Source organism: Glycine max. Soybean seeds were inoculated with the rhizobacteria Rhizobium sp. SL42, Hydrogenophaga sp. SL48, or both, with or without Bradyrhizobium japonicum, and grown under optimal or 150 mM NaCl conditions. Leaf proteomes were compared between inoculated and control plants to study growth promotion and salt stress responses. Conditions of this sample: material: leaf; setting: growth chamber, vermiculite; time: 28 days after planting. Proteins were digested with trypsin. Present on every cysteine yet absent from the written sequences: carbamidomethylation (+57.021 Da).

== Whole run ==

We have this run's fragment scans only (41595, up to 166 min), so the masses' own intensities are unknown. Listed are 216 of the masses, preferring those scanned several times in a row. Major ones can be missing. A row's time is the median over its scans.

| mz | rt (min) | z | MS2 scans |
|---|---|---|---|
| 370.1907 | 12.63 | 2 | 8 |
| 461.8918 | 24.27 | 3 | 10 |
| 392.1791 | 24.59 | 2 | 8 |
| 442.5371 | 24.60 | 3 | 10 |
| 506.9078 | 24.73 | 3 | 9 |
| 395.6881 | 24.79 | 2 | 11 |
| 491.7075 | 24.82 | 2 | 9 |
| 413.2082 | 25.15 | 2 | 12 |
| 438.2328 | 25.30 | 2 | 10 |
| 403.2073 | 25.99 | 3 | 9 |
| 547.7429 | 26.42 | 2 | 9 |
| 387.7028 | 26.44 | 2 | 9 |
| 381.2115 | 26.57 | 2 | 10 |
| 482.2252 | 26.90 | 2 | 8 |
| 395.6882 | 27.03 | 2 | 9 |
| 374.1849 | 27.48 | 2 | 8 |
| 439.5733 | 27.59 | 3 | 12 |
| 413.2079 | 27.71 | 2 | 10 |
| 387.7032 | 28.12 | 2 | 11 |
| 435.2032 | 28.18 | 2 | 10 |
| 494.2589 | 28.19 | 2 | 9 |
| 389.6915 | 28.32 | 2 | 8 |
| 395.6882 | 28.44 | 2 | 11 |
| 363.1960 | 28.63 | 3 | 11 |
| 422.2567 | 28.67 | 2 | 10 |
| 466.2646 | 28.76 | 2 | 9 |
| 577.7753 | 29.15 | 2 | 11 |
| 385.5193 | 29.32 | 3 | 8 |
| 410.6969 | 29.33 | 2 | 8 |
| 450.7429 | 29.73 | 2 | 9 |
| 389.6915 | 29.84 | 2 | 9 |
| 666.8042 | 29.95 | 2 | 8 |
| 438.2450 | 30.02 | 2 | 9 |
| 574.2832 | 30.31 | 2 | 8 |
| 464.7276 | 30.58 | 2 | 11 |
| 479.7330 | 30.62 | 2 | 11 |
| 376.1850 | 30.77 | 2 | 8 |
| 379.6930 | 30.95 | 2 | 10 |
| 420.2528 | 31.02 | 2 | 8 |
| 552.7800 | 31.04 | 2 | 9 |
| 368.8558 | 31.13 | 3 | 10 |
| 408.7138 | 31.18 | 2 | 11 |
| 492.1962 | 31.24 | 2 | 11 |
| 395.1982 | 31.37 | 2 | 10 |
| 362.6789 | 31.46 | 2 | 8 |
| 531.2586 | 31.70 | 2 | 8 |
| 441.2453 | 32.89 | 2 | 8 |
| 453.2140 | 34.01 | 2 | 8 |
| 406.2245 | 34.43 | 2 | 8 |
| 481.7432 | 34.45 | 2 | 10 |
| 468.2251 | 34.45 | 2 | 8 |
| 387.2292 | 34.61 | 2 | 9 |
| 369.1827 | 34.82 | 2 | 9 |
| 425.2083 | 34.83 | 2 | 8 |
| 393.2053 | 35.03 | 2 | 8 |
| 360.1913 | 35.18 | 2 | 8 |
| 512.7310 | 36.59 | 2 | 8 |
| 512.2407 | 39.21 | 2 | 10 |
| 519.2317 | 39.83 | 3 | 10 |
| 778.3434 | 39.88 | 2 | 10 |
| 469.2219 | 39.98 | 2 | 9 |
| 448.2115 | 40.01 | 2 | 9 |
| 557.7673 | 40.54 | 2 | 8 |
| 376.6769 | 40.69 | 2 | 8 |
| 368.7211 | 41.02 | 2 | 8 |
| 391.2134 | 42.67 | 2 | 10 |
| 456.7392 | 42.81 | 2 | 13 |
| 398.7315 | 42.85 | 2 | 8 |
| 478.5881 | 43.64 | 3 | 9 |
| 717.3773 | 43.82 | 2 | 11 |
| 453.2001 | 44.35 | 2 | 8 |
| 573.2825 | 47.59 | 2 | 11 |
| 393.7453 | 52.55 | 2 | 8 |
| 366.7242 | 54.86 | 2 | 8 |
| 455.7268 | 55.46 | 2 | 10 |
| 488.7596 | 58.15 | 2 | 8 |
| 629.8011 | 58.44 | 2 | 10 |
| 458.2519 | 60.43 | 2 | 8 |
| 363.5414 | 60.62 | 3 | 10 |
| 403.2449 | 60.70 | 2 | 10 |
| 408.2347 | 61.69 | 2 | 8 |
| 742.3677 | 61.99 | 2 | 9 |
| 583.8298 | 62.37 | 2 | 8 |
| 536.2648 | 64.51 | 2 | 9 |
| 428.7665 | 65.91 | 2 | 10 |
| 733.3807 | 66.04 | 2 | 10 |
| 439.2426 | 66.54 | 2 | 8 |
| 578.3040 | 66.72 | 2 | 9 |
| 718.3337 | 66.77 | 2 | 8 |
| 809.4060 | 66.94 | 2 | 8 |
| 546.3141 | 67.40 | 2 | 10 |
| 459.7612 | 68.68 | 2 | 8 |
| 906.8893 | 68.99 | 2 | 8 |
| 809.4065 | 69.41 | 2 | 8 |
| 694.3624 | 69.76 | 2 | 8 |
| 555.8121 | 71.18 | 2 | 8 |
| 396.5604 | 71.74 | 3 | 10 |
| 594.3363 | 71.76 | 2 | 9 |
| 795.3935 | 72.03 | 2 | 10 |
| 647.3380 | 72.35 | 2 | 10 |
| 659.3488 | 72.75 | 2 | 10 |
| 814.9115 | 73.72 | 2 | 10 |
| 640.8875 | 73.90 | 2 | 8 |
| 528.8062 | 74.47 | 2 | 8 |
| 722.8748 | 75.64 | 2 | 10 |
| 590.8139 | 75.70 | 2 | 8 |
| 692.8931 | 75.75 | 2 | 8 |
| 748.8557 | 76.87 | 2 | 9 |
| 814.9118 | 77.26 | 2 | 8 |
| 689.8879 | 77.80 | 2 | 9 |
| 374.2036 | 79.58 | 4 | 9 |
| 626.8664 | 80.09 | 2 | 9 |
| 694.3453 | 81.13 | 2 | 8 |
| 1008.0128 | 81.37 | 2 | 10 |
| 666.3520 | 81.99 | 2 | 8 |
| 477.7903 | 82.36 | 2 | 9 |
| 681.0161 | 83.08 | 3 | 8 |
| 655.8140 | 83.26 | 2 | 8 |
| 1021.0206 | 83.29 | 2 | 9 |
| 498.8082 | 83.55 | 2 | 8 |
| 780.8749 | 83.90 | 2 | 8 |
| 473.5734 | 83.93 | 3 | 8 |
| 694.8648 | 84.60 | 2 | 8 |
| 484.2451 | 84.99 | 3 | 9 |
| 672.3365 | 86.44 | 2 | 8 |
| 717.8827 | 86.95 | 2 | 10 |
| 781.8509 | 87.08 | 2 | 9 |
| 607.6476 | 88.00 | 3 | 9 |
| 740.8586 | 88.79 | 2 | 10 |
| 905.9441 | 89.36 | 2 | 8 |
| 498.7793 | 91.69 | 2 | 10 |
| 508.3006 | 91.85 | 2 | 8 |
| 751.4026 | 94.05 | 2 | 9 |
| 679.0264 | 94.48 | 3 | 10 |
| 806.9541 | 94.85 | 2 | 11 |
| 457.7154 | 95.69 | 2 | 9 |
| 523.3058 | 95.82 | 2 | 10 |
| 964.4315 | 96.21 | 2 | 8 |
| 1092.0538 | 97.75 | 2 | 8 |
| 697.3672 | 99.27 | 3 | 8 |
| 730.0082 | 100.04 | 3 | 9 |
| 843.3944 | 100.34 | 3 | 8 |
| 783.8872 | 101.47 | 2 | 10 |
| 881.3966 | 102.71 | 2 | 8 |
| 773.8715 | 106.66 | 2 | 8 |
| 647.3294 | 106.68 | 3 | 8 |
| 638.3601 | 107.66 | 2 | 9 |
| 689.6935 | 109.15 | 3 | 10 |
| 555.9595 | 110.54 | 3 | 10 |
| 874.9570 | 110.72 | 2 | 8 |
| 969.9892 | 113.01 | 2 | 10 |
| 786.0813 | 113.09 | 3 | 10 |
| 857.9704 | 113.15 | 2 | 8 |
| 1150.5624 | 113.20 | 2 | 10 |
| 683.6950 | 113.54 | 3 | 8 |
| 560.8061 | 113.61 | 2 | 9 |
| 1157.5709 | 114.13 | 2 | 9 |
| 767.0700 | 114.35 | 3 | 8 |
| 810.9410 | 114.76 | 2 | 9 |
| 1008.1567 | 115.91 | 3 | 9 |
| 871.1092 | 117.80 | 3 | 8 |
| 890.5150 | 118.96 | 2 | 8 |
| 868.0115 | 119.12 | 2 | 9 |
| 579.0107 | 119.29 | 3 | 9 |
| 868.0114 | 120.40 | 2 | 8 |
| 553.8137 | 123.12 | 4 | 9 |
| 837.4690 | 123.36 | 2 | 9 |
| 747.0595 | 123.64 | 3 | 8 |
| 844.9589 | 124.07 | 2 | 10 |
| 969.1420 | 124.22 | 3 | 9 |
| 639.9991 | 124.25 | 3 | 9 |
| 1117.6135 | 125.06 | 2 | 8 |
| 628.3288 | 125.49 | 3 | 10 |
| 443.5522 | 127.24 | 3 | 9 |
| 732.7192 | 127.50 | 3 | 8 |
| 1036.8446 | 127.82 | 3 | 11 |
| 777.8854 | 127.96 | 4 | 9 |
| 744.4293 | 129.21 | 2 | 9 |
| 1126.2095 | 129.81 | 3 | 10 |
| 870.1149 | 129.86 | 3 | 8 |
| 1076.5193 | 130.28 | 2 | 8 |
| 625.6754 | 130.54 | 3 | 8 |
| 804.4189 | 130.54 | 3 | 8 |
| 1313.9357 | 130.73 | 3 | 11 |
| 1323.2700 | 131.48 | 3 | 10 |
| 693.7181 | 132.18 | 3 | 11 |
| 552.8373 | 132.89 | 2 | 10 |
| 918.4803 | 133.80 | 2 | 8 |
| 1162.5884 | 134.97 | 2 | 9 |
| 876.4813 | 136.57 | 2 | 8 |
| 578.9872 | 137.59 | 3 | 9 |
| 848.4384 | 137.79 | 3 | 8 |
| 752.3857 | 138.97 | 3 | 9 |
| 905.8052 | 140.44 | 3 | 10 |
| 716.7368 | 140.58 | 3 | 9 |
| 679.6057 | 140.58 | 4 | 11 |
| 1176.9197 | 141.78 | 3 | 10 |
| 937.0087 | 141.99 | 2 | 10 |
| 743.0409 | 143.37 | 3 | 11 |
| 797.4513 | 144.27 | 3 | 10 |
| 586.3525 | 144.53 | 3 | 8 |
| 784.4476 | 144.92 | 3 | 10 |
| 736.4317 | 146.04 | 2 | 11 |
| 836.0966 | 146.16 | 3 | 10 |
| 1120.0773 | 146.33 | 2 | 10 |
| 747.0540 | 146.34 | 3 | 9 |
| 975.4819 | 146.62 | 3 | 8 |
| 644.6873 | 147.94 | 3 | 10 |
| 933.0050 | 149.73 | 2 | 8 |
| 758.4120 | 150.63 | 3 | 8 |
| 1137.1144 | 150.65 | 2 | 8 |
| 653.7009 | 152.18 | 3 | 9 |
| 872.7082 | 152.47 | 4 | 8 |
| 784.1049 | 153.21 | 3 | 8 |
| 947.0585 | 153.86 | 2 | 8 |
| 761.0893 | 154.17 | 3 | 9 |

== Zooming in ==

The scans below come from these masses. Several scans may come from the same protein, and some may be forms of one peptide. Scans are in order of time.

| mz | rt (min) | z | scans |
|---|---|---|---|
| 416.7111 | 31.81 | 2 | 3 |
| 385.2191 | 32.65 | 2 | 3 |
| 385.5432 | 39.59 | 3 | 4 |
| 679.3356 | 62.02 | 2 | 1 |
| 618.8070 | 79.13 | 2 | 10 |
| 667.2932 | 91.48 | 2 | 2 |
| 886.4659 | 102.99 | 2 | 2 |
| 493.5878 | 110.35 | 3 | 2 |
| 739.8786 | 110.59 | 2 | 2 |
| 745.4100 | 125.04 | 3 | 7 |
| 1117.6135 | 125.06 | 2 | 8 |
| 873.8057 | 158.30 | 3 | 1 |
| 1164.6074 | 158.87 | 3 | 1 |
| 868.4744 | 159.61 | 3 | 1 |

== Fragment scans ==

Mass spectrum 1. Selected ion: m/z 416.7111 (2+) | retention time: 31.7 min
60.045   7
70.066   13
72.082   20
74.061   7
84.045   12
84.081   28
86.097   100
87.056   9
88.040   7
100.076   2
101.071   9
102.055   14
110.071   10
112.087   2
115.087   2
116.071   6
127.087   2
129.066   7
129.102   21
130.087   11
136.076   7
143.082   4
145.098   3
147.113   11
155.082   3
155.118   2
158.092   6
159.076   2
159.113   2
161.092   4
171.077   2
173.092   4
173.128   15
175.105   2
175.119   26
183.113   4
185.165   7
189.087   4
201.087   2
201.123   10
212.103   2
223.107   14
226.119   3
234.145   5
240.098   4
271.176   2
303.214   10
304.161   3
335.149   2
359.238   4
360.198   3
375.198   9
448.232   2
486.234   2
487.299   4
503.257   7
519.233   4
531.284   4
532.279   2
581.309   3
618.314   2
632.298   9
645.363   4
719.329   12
Explained peaks: 175.119 -> y1 +R | 304.161 -> y2 +E | 375.198 -> y3 +A | 503.257 -> y4 +Q | 632.298 -> y5 +E | 719.329 -> y6 +S | 201.123 -> b2 +LS | 158.092 -> y1-NH3 | 486.234 -> y4-NH3 | 183.113 -> b2-H2O | 173.128 -> a2 | 60.045 -> imm S | 84.045 -> imm E-H2O | 86.097 -> imm L/I | 101.071 -> imm Q | 102.055 -> imm E | 112.087 -> imm R-NH3
Rank 1: LSEQAER, probability 0.99
Protein: 14-3-3 protein SGF14j (SGF14J, A0A0R0JEI9)

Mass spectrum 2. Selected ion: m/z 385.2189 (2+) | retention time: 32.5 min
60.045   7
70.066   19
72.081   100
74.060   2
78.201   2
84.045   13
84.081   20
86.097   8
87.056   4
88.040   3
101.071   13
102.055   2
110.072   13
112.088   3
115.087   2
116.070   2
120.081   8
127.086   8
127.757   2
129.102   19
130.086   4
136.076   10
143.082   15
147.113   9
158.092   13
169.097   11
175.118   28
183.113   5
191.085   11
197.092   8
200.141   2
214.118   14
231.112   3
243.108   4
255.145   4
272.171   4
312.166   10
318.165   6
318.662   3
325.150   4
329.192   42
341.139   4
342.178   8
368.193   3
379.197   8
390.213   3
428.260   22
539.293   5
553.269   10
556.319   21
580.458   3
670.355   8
Explained peaks: 175.118 -> y1 +R | 272.171 -> y2 +P | 329.192 -> y3 +G | 428.260 -> y4 +V | 556.319 -> y5 +Q | 670.355 -> y6 +N | 214.118 -> b2 +VN | 342.178 -> b3 +Q | 158.092 -> y1-NH3 | 255.145 -> y2-NH3 | 312.166 -> y3-NH3 | 539.293 -> y5-NH3 | 197.092 -> b2-NH3 | 325.150 -> b3-NH3 | 243.108 -> internal-NQ | 70.066 -> imm P | 72.081 -> imm V | 84.045 -> imm Q-NH3 | 87.056 -> imm N | 101.071 -> imm Q | 112.088 -> imm R-NH3
Rank 1: VNQVGPR, probability 0.99
Protein: Bifunctional inhibitor/plant lipid transfer protein/seed storage helical domain-containing protein (LOC100797957, I1MZQ2)

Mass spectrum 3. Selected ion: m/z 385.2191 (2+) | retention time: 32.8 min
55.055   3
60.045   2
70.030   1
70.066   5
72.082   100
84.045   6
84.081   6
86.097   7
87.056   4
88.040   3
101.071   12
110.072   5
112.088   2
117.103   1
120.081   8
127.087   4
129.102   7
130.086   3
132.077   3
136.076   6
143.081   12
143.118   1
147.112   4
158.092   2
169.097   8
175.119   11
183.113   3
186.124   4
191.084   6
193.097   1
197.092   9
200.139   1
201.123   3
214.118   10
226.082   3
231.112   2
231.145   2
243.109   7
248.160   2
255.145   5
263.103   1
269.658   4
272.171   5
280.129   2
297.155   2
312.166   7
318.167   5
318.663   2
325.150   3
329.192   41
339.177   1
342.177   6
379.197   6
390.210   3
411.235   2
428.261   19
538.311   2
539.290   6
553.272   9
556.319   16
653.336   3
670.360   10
Same precursor as scan 2 and at about the same time. The peaks in common include that scan's b2, b3, y1, y2, y3, y4, y5 and y6.
Explained peaks: 175.119 -> y1 +R | 272.171 -> y2 +P | 329.192 -> y3 +G | 428.261 -> y4 +V | 556.319 -> y5 +Q | 670.360 -> y6 +N | 214.118 -> b2 +VN | 342.177 -> b3 +Q | 158.092 -> y1-NH3 | 255.145 -> y2-NH3 | 312.166 -> y3-NH3 | 411.235 -> y4-NH3 | 539.290 -> y5-NH3 | 653.336 -> y6-NH3 | 197.092 -> b2-NH3 | 325.150 -> b3-NH3 | 186.124 -> a2 | 243.109 -> internal-NQ | 70.066 -> imm P | 72.082 -> imm V | 84.045 -> imm Q-NH3 | 87.056 -> imm N | 101.071 -> imm Q | 112.088 -> imm R-NH3
Rank 1: VNQVGPR, probability 0.99
Protein: Bifunctional inhibitor/plant lipid transfer protein/seed storage helical domain-containing protein (LOC100797957, I1MZQ2)

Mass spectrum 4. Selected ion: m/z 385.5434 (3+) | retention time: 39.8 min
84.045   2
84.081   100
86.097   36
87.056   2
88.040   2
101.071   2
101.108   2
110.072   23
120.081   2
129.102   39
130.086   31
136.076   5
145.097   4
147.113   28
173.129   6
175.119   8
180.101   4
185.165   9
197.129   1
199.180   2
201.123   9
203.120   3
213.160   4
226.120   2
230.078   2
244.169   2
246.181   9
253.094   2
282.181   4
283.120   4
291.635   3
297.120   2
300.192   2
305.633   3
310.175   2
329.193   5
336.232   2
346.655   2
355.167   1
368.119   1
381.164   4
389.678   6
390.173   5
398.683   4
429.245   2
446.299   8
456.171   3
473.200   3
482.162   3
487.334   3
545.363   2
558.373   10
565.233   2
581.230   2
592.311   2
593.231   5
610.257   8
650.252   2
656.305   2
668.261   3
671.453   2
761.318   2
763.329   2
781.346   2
Explained peaks: 147.113 -> y1 +K | 246.181 -> y2 +V | 446.299 -> y4 +SL | 545.363 -> y5 +V | 473.200 -> b4 | 610.257 -> b5 +H | 305.633 -> b5++ | 355.167 -> b6++ +V | 398.683 -> b7++ +S | 129.102 -> y1-H2O | 130.086 -> y1-NH3 | 226.120 -> b2-NH3 | 456.171 -> b4-NH3 | 593.231 -> b5-NH3 | 297.120 -> b5-NH3++ | 346.655 -> b6-NH3++ | 389.678 -> b7-H2O++ | 390.173 -> b7-NH3++ | 101.108 -> a1 | 173.129 -> internal-SL-CO | 185.165 -> internal-LV-CO | 201.123 -> internal-SL | 213.160 -> internal-LV | 230.078 -> internal-ND | 253.094 -> internal-DH | 282.181 -> internal-VSL-H2O | 300.192 -> internal-VSL | 368.119 -> internal-DDH | 482.162 -> internal-NDDH | 84.081 -> imm K-NH3 | 86.097 -> imm L/I | 87.056 -> imm N | 88.040 -> imm D | 110.072 -> imm H
Rank 1: KNDDHVSLVK, probability 0.99
Protein: 14-3-3 protein SGF14j (SGF14J, A0A0R0JEI9)

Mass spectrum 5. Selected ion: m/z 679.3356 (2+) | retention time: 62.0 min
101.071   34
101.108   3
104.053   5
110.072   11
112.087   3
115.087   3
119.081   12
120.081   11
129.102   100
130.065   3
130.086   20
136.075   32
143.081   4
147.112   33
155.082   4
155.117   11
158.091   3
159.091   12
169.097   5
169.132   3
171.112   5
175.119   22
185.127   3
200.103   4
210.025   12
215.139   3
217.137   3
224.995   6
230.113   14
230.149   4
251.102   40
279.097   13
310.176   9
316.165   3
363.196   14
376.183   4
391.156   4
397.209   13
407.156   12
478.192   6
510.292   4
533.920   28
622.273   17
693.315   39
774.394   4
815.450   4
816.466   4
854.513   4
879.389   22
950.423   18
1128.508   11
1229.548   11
Explained peaks: 147.112 -> y1 +K | 310.176 -> y2 +Y | 397.209 -> y3 +S | 510.292 -> y4 +L | 1128.508 -> y10 | 1229.548 -> y11 +T | 230.149 -> b2 +KT | 129.102 -> y1-H2O | 130.086 -> y1-NH3 | 101.108 -> a1 | 104.053 -> imm M | 136.075 -> imm Y
Rank 1: KTAAEDTMLSYK, probability 0.99
Protein: 14-3-3 protein SGF14j (SGF14J, A0A0R0JEI9)

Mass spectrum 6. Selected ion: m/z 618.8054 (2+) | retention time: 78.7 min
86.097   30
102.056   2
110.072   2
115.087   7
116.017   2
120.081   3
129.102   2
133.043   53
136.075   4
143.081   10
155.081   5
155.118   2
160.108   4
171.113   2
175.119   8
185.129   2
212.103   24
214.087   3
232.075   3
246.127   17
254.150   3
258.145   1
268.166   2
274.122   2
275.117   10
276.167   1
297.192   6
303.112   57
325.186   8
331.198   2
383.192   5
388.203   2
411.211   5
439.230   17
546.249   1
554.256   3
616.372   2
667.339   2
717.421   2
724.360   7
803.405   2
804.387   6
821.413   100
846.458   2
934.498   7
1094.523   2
Explained peaks: 175.119 -> y1 +R | 276.167 -> y2 +T | 439.230 -> y3 +Y | 554.256 -> y4 +D | 667.339 -> y5 +I | 724.360 -> y6 +G | 821.413 -> y7 +P | 411.211 -> y7++ | 934.498 -> y8 +I | 1094.523 -> y9 +C | 143.081 -> b2 +AA | 303.112 -> b3 +C | 803.405 -> y7-H2O | 804.387 -> y7-NH3 | 115.087 -> a2 | 275.117 -> a3 | 155.081 -> internal-PG | 171.113 -> internal-GI | 232.075 -> internal-AC | 246.127 -> internal-CI-CO | 268.166 -> internal-IPG | 274.122 -> internal-CI | 383.192 -> internal-PGID | 86.097 -> imm L/I | 133.043 -> imm C(cam) | 136.075 -> imm Y
Rank 1: AACIPGIDYTR, probability 0.99
Protein: Bifunctional inhibitor/plant lipid transfer protein/seed storage helical domain-containing protein (LOC100797957, I1MZQ2)

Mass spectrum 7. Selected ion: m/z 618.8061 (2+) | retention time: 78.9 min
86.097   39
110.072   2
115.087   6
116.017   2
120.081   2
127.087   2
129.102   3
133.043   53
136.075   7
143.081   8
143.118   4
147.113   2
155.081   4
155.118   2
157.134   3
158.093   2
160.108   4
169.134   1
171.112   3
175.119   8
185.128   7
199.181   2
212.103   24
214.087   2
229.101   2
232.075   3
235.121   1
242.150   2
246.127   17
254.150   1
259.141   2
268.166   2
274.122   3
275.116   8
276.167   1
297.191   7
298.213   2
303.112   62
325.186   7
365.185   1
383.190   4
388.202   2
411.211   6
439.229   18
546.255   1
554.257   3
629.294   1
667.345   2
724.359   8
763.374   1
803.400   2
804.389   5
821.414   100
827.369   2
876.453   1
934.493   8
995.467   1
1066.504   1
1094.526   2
The same precursor as scan 6 and at about the same time. Recurring here: scan 6's y3, y4, y5, y6, y7, y7++, y8 and y9.
Explained peaks: 175.119 -> y1 +R | 276.167 -> y2 +T | 439.229 -> y3 +Y | 554.257 -> y4 +D | 667.345 -> y5 +I | 724.359 -> y6 +G | 821.414 -> y7 +P | 411.211 -> y7++ | 934.493 -> y8 +I | 1094.526 -> y9 +C | 143.081 -> b2 +AA | 303.112 -> b3 +C | 158.093 -> y1-NH3 | 259.141 -> y2-NH3 | 803.400 -> y7-H2O | 804.389 -> y7-NH3 | 115.087 -> a2 | 275.116 -> a3 | 127.087 -> internal-PG-CO | 143.118 -> internal-GI-CO | 155.081 -> internal-PG | 171.112 -> internal-GI | 232.075 -> internal-AC | 246.127 -> internal-CI-CO | 268.166 -> internal-IPG | 274.122 -> internal-CI | 383.190 -> internal-PGID | 546.255 -> internal-PGIDY | 86.097 -> imm L/I | 133.043 -> imm C(cam) | 136.075 -> imm Y
Rank 1: AACIPGIDYTR, probability 0.99
Protein: Bifunctional inhibitor/plant lipid transfer protein/seed storage helical domain-containing protein (LOC100797957, I1MZQ2)

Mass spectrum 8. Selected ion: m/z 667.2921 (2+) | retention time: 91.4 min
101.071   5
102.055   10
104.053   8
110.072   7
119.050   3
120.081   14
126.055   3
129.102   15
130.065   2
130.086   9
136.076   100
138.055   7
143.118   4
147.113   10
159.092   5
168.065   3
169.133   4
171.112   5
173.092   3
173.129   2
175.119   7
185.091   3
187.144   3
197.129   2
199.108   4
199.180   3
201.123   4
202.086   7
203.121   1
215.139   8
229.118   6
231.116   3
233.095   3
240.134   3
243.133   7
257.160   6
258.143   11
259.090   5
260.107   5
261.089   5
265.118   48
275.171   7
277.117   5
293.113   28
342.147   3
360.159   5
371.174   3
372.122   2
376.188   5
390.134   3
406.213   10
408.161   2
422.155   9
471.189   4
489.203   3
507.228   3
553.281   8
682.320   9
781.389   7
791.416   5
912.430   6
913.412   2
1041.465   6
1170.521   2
Explained peaks: 147.113 -> y1 +K | 275.171 -> y2 +Q | 406.213 -> y3 +M | 553.281 -> y4 +F | 682.320 -> y5 +E | 781.389 -> y6 +V | 912.430 -> y7 +M | 1041.465 -> y8 +E | 1170.521 -> y9 +E | 293.113 -> b2 +YE | 422.155 -> b3 +E | 129.102 -> y1-H2O | 130.086 -> y1-NH3 | 257.160 -> y2-H2O | 258.143 -> y2-NH3 | 265.118 -> a2 | 201.123 -> internal-VE-CO | 203.121 -> internal-MV-CO | 229.118 -> internal-VE | 231.116 -> internal-MV | 233.095 -> internal-EM-CO | 259.090 -> internal-EE | 260.107 -> internal-MQ | 261.089 -> internal-EM | 277.117 -> internal-EF | 342.147 -> internal-EMV-H2O | 360.159 -> internal-EMV | 372.122 -> internal-EEM-H2O | 376.188 -> internal-VEF | 390.134 -> internal-EEM | 489.203 -> internal-EEMV | 507.228 -> internal-MVEF | 101.071 -> imm Q | 102.055 -> imm E | 104.053 -> imm M | 120.081 -> imm F | 136.076 -> imm Y
Rank 1: YEEMVEFMQK, probability 0.99
Protein: 14-3-3 protein SGF14j (SGF14J, A0A0R0JEI9)

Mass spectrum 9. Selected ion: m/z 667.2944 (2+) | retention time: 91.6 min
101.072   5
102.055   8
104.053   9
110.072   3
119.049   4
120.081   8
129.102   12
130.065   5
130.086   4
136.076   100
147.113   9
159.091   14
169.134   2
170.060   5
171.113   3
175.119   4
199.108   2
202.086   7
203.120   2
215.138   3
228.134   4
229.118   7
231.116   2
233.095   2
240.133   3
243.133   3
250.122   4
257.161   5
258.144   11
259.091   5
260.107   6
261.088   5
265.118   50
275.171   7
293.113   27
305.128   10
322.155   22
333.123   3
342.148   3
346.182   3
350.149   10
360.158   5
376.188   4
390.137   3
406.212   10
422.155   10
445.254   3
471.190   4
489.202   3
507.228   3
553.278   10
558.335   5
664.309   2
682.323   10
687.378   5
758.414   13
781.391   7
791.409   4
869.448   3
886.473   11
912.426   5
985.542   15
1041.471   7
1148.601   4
The same precursor as scan 8 and at about the same time. Recurring here: scan 8's y1, y2, y3, y4, y5, y6, y7 and y8.
Explained peaks: 147.113 -> y1 +K | 275.171 -> y2 +Q | 406.212 -> y3 +M | 553.278 -> y4 +F | 682.323 -> y5 +E | 781.391 -> y6 +V | 912.426 -> y7 +M | 1041.471 -> y8 +E | 293.113 -> b2 +YE | 422.155 -> b3 +E | 129.102 -> y1-H2O | 130.086 -> y1-NH3 | 257.161 -> y2-H2O | 258.144 -> y2-NH3 | 664.309 -> y5-H2O | 265.118 -> a2 | 203.120 -> internal-MV-CO | 229.118 -> internal-VE | 231.116 -> internal-MV | 233.095 -> internal-EM-CO | 259.091 -> internal-EE | 260.107 -> internal-MQ | 261.088 -> internal-EM | 342.148 -> internal-EMV-H2O | 360.158 -> internal-EMV | 376.188 -> internal-VEF | 489.202 -> internal-EEMV | 507.228 -> internal-MVEF | 101.072 -> imm Q | 102.055 -> imm E | 104.053 -> imm M | 120.081 -> imm F | 136.076 -> imm Y
Rank 1: YEEMVEFMQK, probability 0.99
Protein: 14-3-3 protein SGF14j (SGF14J, A0A0R0JEI9)
Probably co-isolated: WYVQAELVNGR, charge 2, m/z 667.85; its peaks: 175.119 -> y1 | 346.182 -> y3 | 350.149 -> b2 | 445.254 -> y4 | 558.335 -> y5 | 687.378 -> y6 | 758.414 -> y7 | 886.473 -> y8 | 985.542 -> y9 | 1148.601 -> y10

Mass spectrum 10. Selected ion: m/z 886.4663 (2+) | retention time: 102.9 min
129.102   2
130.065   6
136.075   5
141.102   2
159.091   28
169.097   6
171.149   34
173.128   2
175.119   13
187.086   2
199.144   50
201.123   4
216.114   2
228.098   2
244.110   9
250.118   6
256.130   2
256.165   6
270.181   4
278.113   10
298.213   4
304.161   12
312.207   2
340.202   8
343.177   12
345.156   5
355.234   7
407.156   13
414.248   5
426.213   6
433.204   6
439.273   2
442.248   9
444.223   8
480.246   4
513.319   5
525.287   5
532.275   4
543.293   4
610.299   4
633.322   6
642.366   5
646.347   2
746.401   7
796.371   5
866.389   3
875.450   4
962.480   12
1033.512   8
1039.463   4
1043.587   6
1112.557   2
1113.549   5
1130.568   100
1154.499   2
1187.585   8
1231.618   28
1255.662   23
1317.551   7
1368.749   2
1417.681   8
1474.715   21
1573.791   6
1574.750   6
Explained peaks: 175.119 -> y1 +R | 304.161 -> y2 +E | 433.204 -> y3 +E | 532.275 -> y4 +V | 633.322 -> y5 +T | 746.401 -> y6 +L | 875.450 -> y7 +E | 962.480 -> y8 +S | 1033.512 -> y9 +A | 1130.568 -> y10 +P | 1231.618 -> y11 +T | 1474.715 -> y13 +GW | 1573.791 -> y14 +V | 199.144 -> b2 +VV | 298.213 -> b3 +V | 355.234 -> b4 +G | 642.366 -> b6 +WT | 1112.557 -> y10-H2O | 1113.549 -> y10-NH3 | 171.149 -> a2 | 141.102 -> internal-PA-CO | 169.097 -> internal-PA | 173.128 -> internal-TV-CO | 201.123 -> internal-TV | 216.114 -> internal-GW-CO | 244.110 -> internal-GW | 256.130 -> internal-PAS | 256.165 -> internal-VVG | 343.177 -> internal-VGW | 345.156 -> internal-GWT | 442.248 -> internal-VVGW | 444.223 -> internal-VGWT | 159.091 -> imm W
Rank 1: VVVGWTPASELTVEER, probability 0.99
Protein: 14-3-3 protein SGF14j (SGF14J, A0A0R0JEI9)

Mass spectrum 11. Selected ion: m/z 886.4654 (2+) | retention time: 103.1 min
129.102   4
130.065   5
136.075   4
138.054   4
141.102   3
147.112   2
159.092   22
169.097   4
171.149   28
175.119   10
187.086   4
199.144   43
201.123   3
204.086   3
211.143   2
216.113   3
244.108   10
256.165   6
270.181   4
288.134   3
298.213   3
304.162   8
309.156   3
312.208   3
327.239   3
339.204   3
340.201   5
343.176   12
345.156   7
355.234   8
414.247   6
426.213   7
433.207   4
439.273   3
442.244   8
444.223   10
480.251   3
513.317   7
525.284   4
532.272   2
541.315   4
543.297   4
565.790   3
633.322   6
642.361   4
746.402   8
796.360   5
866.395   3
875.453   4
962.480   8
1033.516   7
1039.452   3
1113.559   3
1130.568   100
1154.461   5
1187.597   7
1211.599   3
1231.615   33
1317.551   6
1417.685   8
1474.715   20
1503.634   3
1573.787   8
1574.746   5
Same precursor as scan 10 and at about the same time. Shared peaks include scan 10's y6, y7, y8, y9, y10, y11, y13 and y14.
Explained peaks: 175.119 -> y1 +R | 304.162 -> y2 +E | 433.207 -> y3 +E | 532.272 -> y4 +V | 633.322 -> y5 +T | 746.402 -> y6 +L | 875.453 -> y7 +E | 962.480 -> y8 +S | 1033.516 -> y9 +A | 1130.568 -> y10 +P | 565.790 -> y10++ | 1231.615 -> y11 +T | 1417.685 -> y12 +W | 1474.715 -> y13 +G | 1573.787 -> y14 +V | 199.144 -> b2 +VV | 298.213 -> b3 +V | 355.234 -> b4 +G | 541.315 -> b5 +W | 642.361 -> b6 +T | 171.149 -> a2 | 327.239 -> a4 | 513.317 -> a5 | 141.102 -> internal-PA-CO | 169.097 -> internal-PA | 201.123 -> internal-TV | 216.113 -> internal-GW-CO | 244.108 -> internal-GW | 256.165 -> internal-VVG | 288.134 -> internal-WT | 343.176 -> internal-VGW | 345.156 -> internal-GWT | 442.244 -> internal-VVGW | 444.223 -> internal-VGWT | 159.092 -> imm W
Rank 1: VVVGWTPASELTVEER, probability 0.99
Protein: 14-3-3 protein SGF14j (SGF14J, A0A0R0JEI9)

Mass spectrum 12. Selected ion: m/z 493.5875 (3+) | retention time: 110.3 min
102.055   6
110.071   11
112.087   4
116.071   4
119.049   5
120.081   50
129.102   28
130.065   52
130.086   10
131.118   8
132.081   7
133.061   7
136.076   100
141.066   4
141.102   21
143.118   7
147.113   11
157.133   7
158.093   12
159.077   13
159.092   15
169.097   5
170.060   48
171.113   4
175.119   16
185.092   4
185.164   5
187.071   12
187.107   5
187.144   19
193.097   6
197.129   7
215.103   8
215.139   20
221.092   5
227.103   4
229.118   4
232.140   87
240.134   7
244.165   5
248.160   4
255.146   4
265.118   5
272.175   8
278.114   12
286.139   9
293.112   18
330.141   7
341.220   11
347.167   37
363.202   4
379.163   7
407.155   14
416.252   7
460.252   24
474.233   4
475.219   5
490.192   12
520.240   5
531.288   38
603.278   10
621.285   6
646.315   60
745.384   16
Explained peaks: 175.119 -> y1 +R | 232.140 -> y2 +G | 347.167 -> y3 +D | 460.252 -> y4 +L | 531.288 -> y5 +A | 646.315 -> y6 +D | 745.384 -> y7 +V | 278.114 -> b3 +GGY | 407.155 -> b4 +E | 520.240 -> b5 +I | 621.285 -> b6 +T | 158.093 -> y1-NH3 | 330.141 -> y3-NH3 | 603.278 -> b6-H2O | 379.163 -> a4 | 159.077 -> internal-DA-CO | 187.071 -> internal-DA | 187.107 -> internal-VD-CO | 187.144 -> internal-IT-CO | 193.097 -> internal-GY-CO | 197.129 -> internal-IT-H2O | 215.103 -> internal-VD | 215.139 -> internal-IT | 221.092 -> internal-GY | 229.118 -> internal-LD | 265.118 -> internal-YE-CO | 286.139 -> internal-VDA | 293.112 -> internal-YE | 102.055 -> imm E | 112.087 -> imm R-NH3 | 136.076 -> imm Y
Rank 1: GGYEITIVDALDGR, probability 0.99
Protein: Cytochrome f (petA, P49161)

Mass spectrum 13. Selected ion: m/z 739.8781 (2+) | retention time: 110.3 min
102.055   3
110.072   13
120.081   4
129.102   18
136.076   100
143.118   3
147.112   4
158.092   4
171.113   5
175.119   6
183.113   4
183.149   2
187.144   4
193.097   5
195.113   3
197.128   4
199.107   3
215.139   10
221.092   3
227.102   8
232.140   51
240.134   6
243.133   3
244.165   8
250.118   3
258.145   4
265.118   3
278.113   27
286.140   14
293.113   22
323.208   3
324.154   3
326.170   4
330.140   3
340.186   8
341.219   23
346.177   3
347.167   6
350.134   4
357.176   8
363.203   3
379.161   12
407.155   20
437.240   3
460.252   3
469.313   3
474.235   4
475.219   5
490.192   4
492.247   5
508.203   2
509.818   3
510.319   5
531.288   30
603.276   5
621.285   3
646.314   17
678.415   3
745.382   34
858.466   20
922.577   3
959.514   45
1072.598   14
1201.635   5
Same neutral mass as scan 12, in a different charge state and at about the same time. The peaks in common include scan 12's b6, y1, y2, y3, y4, y5, y6 and y7.
Explained peaks: 175.119 -> y1 +R | 232.140 -> y2 +G | 347.167 -> y3 +D | 460.252 -> y4 +L | 531.288 -> y5 +A | 646.314 -> y6 +D | 745.382 -> y7 +V | 858.466 -> y8 +I | 959.514 -> y9 +T | 1072.598 -> y10 +I | 1201.635 -> y11 +E | 278.113 -> b3 +GGY | 407.155 -> b4 +E | 621.285 -> b6 +IT | 158.092 -> y1-NH3 | 330.140 -> y3-NH3 | 603.276 -> b6-H2O | 250.118 -> a3 | 379.161 -> a4 | 187.144 -> internal-IT-CO | 193.097 -> internal-GY-CO | 197.128 -> internal-IT-H2O | 215.139 -> internal-IT | 221.092 -> internal-GY | 243.133 -> internal-EI | 265.118 -> internal-YE-CO | 293.113 -> internal-YE | 350.134 -> internal-GYE | 102.055 -> imm E | 136.076 -> imm Y
Rank 1: GGYEITIVDALDGR, probability 0.99
Protein: Cytochrome f (petA, P49161)
Probably co-isolated: DGIAVEKPIYNHVTGLLDPPELIKPPK, charge 4, m/z 739.16; its peaks: 147.112 -> y1 | 244.165 -> y2 | 286.140 -> b3 | 341.219 -> y3 | 357.176 -> b4 | 469.313 -> y4

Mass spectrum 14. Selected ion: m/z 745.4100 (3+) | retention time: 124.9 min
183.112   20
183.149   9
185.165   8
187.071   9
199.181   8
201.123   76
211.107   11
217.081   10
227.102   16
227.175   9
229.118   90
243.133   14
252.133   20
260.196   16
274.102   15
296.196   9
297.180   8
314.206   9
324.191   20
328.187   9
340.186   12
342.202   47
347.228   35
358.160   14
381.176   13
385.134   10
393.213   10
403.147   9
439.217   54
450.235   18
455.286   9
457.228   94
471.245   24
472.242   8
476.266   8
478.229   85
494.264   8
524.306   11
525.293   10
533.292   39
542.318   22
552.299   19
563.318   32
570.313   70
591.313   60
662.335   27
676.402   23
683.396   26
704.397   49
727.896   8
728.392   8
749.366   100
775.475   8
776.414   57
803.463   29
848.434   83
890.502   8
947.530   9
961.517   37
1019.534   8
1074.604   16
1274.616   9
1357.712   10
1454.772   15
Explained peaks: 260.196 -> y2 +IK | 347.228 -> y3 +S | 476.266 -> y4 +E | 533.292 -> y5 +G | 662.335 -> y6 +E | 749.366 -> y7 +S | 848.434 -> y8 +V | 961.517 -> y9 +L | 1074.604 -> y10 +L | 1357.712 -> y13 +GPE | 1454.772 -> y14 +P | 727.896 -> y14++ | 776.414 -> y15++ +P | 229.118 -> b2 +EV | 342.202 -> b3 +I | 457.228 -> b4 +D | 570.313 -> b5 +I | 683.396 -> b6 +I | 211.107 -> b2-H2O | 324.191 -> b3-H2O | 439.217 -> b4-H2O | 552.299 -> b5-H2O | 201.123 -> a2 | 314.206 -> a3 | 542.318 -> a5 | 187.071 -> internal-EG | 199.181 -> internal-II-CO | 217.081 -> internal-SE | 227.102 -> internal-PE | 227.175 -> internal-II | 243.133 -> internal-EL | 252.133 -> internal-PPG | 274.102 -> internal-SEG | 328.187 -> internal-VID | 340.186 -> internal-PEL | 381.176 -> internal-PGPE | 403.147 -> internal-SEGE | 455.286 -> internal-IDII | 478.229 -> internal-PPGPE | 494.264 -> internal-PGPEL | 591.313 -> internal-PPGPEL | 728.392 -> y14++ 13C
Rank 1: EVIDIIPPGPELLVSEGESIK, probability 0.99
Protein: Cytochrome f (petA, P49161)

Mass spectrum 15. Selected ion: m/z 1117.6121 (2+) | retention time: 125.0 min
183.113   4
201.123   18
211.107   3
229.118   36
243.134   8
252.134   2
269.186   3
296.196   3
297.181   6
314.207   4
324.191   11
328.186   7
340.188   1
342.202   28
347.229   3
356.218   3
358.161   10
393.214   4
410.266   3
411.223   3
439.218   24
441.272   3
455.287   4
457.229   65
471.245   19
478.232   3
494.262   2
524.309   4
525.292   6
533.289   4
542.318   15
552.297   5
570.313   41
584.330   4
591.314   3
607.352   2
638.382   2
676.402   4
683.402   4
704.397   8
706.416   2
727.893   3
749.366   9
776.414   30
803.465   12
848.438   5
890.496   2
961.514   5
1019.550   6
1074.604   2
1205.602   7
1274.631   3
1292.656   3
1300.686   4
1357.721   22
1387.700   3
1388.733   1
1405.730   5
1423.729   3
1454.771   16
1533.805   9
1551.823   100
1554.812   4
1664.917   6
Same neutral mass as scan 14, in a different charge state and at about the same time. Shared peaks include scan 14's y7, y8, y9, y10, y13, y14, y14++ and y15++.
Explained peaks: 347.229 -> y3 +SIK | 533.289 -> y5 +GE | 749.366 -> y7 +SE | 848.438 -> y8 +V | 961.514 -> y9 +L | 1074.604 -> y10 +L | 1357.721 -> y13 +GPE | 1454.771 -> y14 +P | 727.893 -> y14++ | 1551.823 -> y15 +P | 776.414 -> y15++ | 1664.917 -> y16 +I | 229.118 -> b2 +EV | 342.202 -> b3 +I | 457.229 -> b4 +D | 570.313 -> b5 +I | 683.402 -> b6 +I | 1533.805 -> y15-H2O | 211.107 -> b2-H2O | 324.191 -> b3-H2O | 439.218 -> b4-H2O | 552.297 -> b5-H2O | 201.123 -> a2 | 314.207 -> a3 | 542.318 -> a5 | 243.134 -> internal-EL | 252.134 -> internal-PPG | 328.186 -> internal-VID | 340.188 -> internal-PEL | 356.218 -> internal-ELL | 441.272 -> internal-VIDI | 455.287 -> internal-IDII | 478.232 -> internal-PPGPE | 494.262 -> internal-PGPEL | 591.314 -> internal-PPGPEL
Rank 1: EVIDIIPPGPELLVSEGESIK, probability 0.99
Protein: Cytochrome f (petA, P49161)

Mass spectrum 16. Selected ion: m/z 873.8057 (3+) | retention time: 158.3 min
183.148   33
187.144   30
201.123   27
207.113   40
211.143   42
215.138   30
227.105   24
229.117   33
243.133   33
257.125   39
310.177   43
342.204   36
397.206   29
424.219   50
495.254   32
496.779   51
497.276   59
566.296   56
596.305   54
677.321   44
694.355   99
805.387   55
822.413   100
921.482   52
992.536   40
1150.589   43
Explained peaks: 310.177 -> y2 +YK | 424.219 -> y3 +N | 495.254 -> y4 +A | 566.296 -> y5 +A | 694.355 -> y6 +Q | 822.413 -> y7 +Q | 921.482 -> y8 +V | 677.321 -> y6-NH3 | 805.387 -> y7-NH3 | 207.113 -> a2 | 183.148 -> internal-PL-CO | 187.144 -> internal-IT-CO | 201.123 -> internal-LS | 211.143 -> internal-PL | 215.138 -> internal-IT | 229.117 -> internal-LD | 257.125 -> internal-QQ | 342.204 -> internal-ILD | 397.206 -> internal-PLAD | 596.305 -> internal-PLADAQ
Rank 1: AYPLADAQLSITILDLVQQAANYK, probability 0.90
Protein: Ribosomal protein eL8/eL30/eS12/Gadd45 domain-containing protein (GLYMA_13G167800, K7M084)

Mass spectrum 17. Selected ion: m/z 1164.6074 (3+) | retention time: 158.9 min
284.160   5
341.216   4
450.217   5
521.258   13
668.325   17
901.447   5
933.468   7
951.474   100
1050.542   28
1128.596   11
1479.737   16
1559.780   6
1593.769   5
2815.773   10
Explained peaks: 450.217 -> y4 | 521.258 -> y5 +A | 668.325 -> y6 +F | 951.474 -> y9 +PSV | 1050.542 -> y10 +V | 1479.737 -> y14 | 901.447 -> b8 | 1128.596 -> b10 +QV | 1559.780 -> b14 | 933.468 -> y9-H2O | 284.160 -> internal-VPS | 341.216 -> internal-ILN
Rank 1: SKVENELTQVCASILNLLDSNLVPSVFASESK, probability 0.90
Protein: 14-3-3 protein SGF14j (SGF14J, A0A0R0JEI9)

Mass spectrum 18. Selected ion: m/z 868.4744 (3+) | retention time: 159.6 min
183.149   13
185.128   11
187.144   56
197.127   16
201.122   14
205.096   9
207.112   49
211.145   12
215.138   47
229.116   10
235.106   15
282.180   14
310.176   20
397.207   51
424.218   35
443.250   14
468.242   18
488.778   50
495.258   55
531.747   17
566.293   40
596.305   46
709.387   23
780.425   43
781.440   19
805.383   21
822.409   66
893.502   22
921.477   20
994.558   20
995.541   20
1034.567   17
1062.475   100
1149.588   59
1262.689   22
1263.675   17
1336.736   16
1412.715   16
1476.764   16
Explained peaks: 310.176 -> y2 +YK | 424.218 -> y3 +N | 495.258 -> y4 +A | 566.293 -> y5 +A | 822.409 -> y7 +QQ | 921.477 -> y8 +V | 1034.567 -> y9 +L | 1149.588 -> y10 +D | 235.106 -> b2 +AY | 805.383 -> y7-NH3 | 207.112 -> a2 | 282.180 -> internal-PLA | 397.207 -> internal-PLAD | 443.250 -> internal-TILD | 468.242 -> internal-PLADA | 596.305 -> internal-PLADAQ
Rank 1: AYPLADAQLAITILDLVQQAANYK, probability 0.90
Protein: a variant or close relative of Ribosomal protein eL8/eL30/eS12/Gadd45 domain-containing protein (GLYMA_13G167800, K7M084)

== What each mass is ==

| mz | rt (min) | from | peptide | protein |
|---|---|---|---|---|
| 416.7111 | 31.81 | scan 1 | LSEQAER | SGF14J |
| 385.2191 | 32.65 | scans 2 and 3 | VNQVGPR | Bifunctional inhibitor/plant lipid transfer protein/seed storage helical domain-containing protein (I1MZQ2) |
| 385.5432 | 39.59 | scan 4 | KNDDHVSLVK | SGF14J |
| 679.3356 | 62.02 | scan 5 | KTAAEDTMLSYK | SGF14J |
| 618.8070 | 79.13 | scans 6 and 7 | AACIPGIDYTR | Bifunctional inhibitor/plant lipid transfer protein/seed storage helical domain-containing protein (I1MZQ2) |
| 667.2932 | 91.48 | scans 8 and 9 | YEEMVEFMQK | SGF14J |
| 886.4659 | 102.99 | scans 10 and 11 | VVVGWTPASELTVEER | SGF14J |
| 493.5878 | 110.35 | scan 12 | GGYEITIVDALDGR | petA |
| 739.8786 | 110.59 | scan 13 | GGYEITIVDALDGR | petA |
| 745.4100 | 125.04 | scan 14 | EVIDIIPPGPELLVSEGESIK | petA |
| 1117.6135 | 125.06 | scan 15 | EVIDIIPPGPELLVSEGESIK | petA |
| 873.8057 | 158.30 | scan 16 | AYPLADAQLSITILDLVQQAANYK | Ribosomal protein eL8/eL30/eS12/Gadd45 domain-containing protein (K7M084) |
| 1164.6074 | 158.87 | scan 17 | SKVENELTQVCASILNLLDSNLVPSVFASESK | SGF14J |
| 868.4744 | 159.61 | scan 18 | AYPLADAQLAITILDLVQQAANYK | a variant or close relative of Ribosomal protein eL8/eL30/eS12/Gadd45 domain-containing protein (K7M084) |

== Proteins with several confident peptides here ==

- Scans 1, 4, 5, 8, 9, 10, 11 and 17: 6 peptides of 14-3-3 protein SGF14j (SGF14J, A0A0R0JEI9). These scans cover residues 18-50, 82-91, 95-126 and 150-161 of its 250 residues.
- Scans 2, 3, 6 and 7: 2 peptides of Bifunctional inhibitor/plant lipid transfer protein/seed storage helical domain-containing protein (LOC100797957, I1MZQ2). These scans cover residues 81-98 of its 117 residues.
- Scans 12, 13, 14 and 15: 2 peptides of Cytochrome f (petA, P49161). These scans cover residues 223-257 of its 320 residues.
- Scans 16 and 18: 2 peptides of Ribosomal protein eL8/eL30/eS12/Gadd45 domain-containing protein (GLYMA_13G167800, K7M084) or of its close relatives.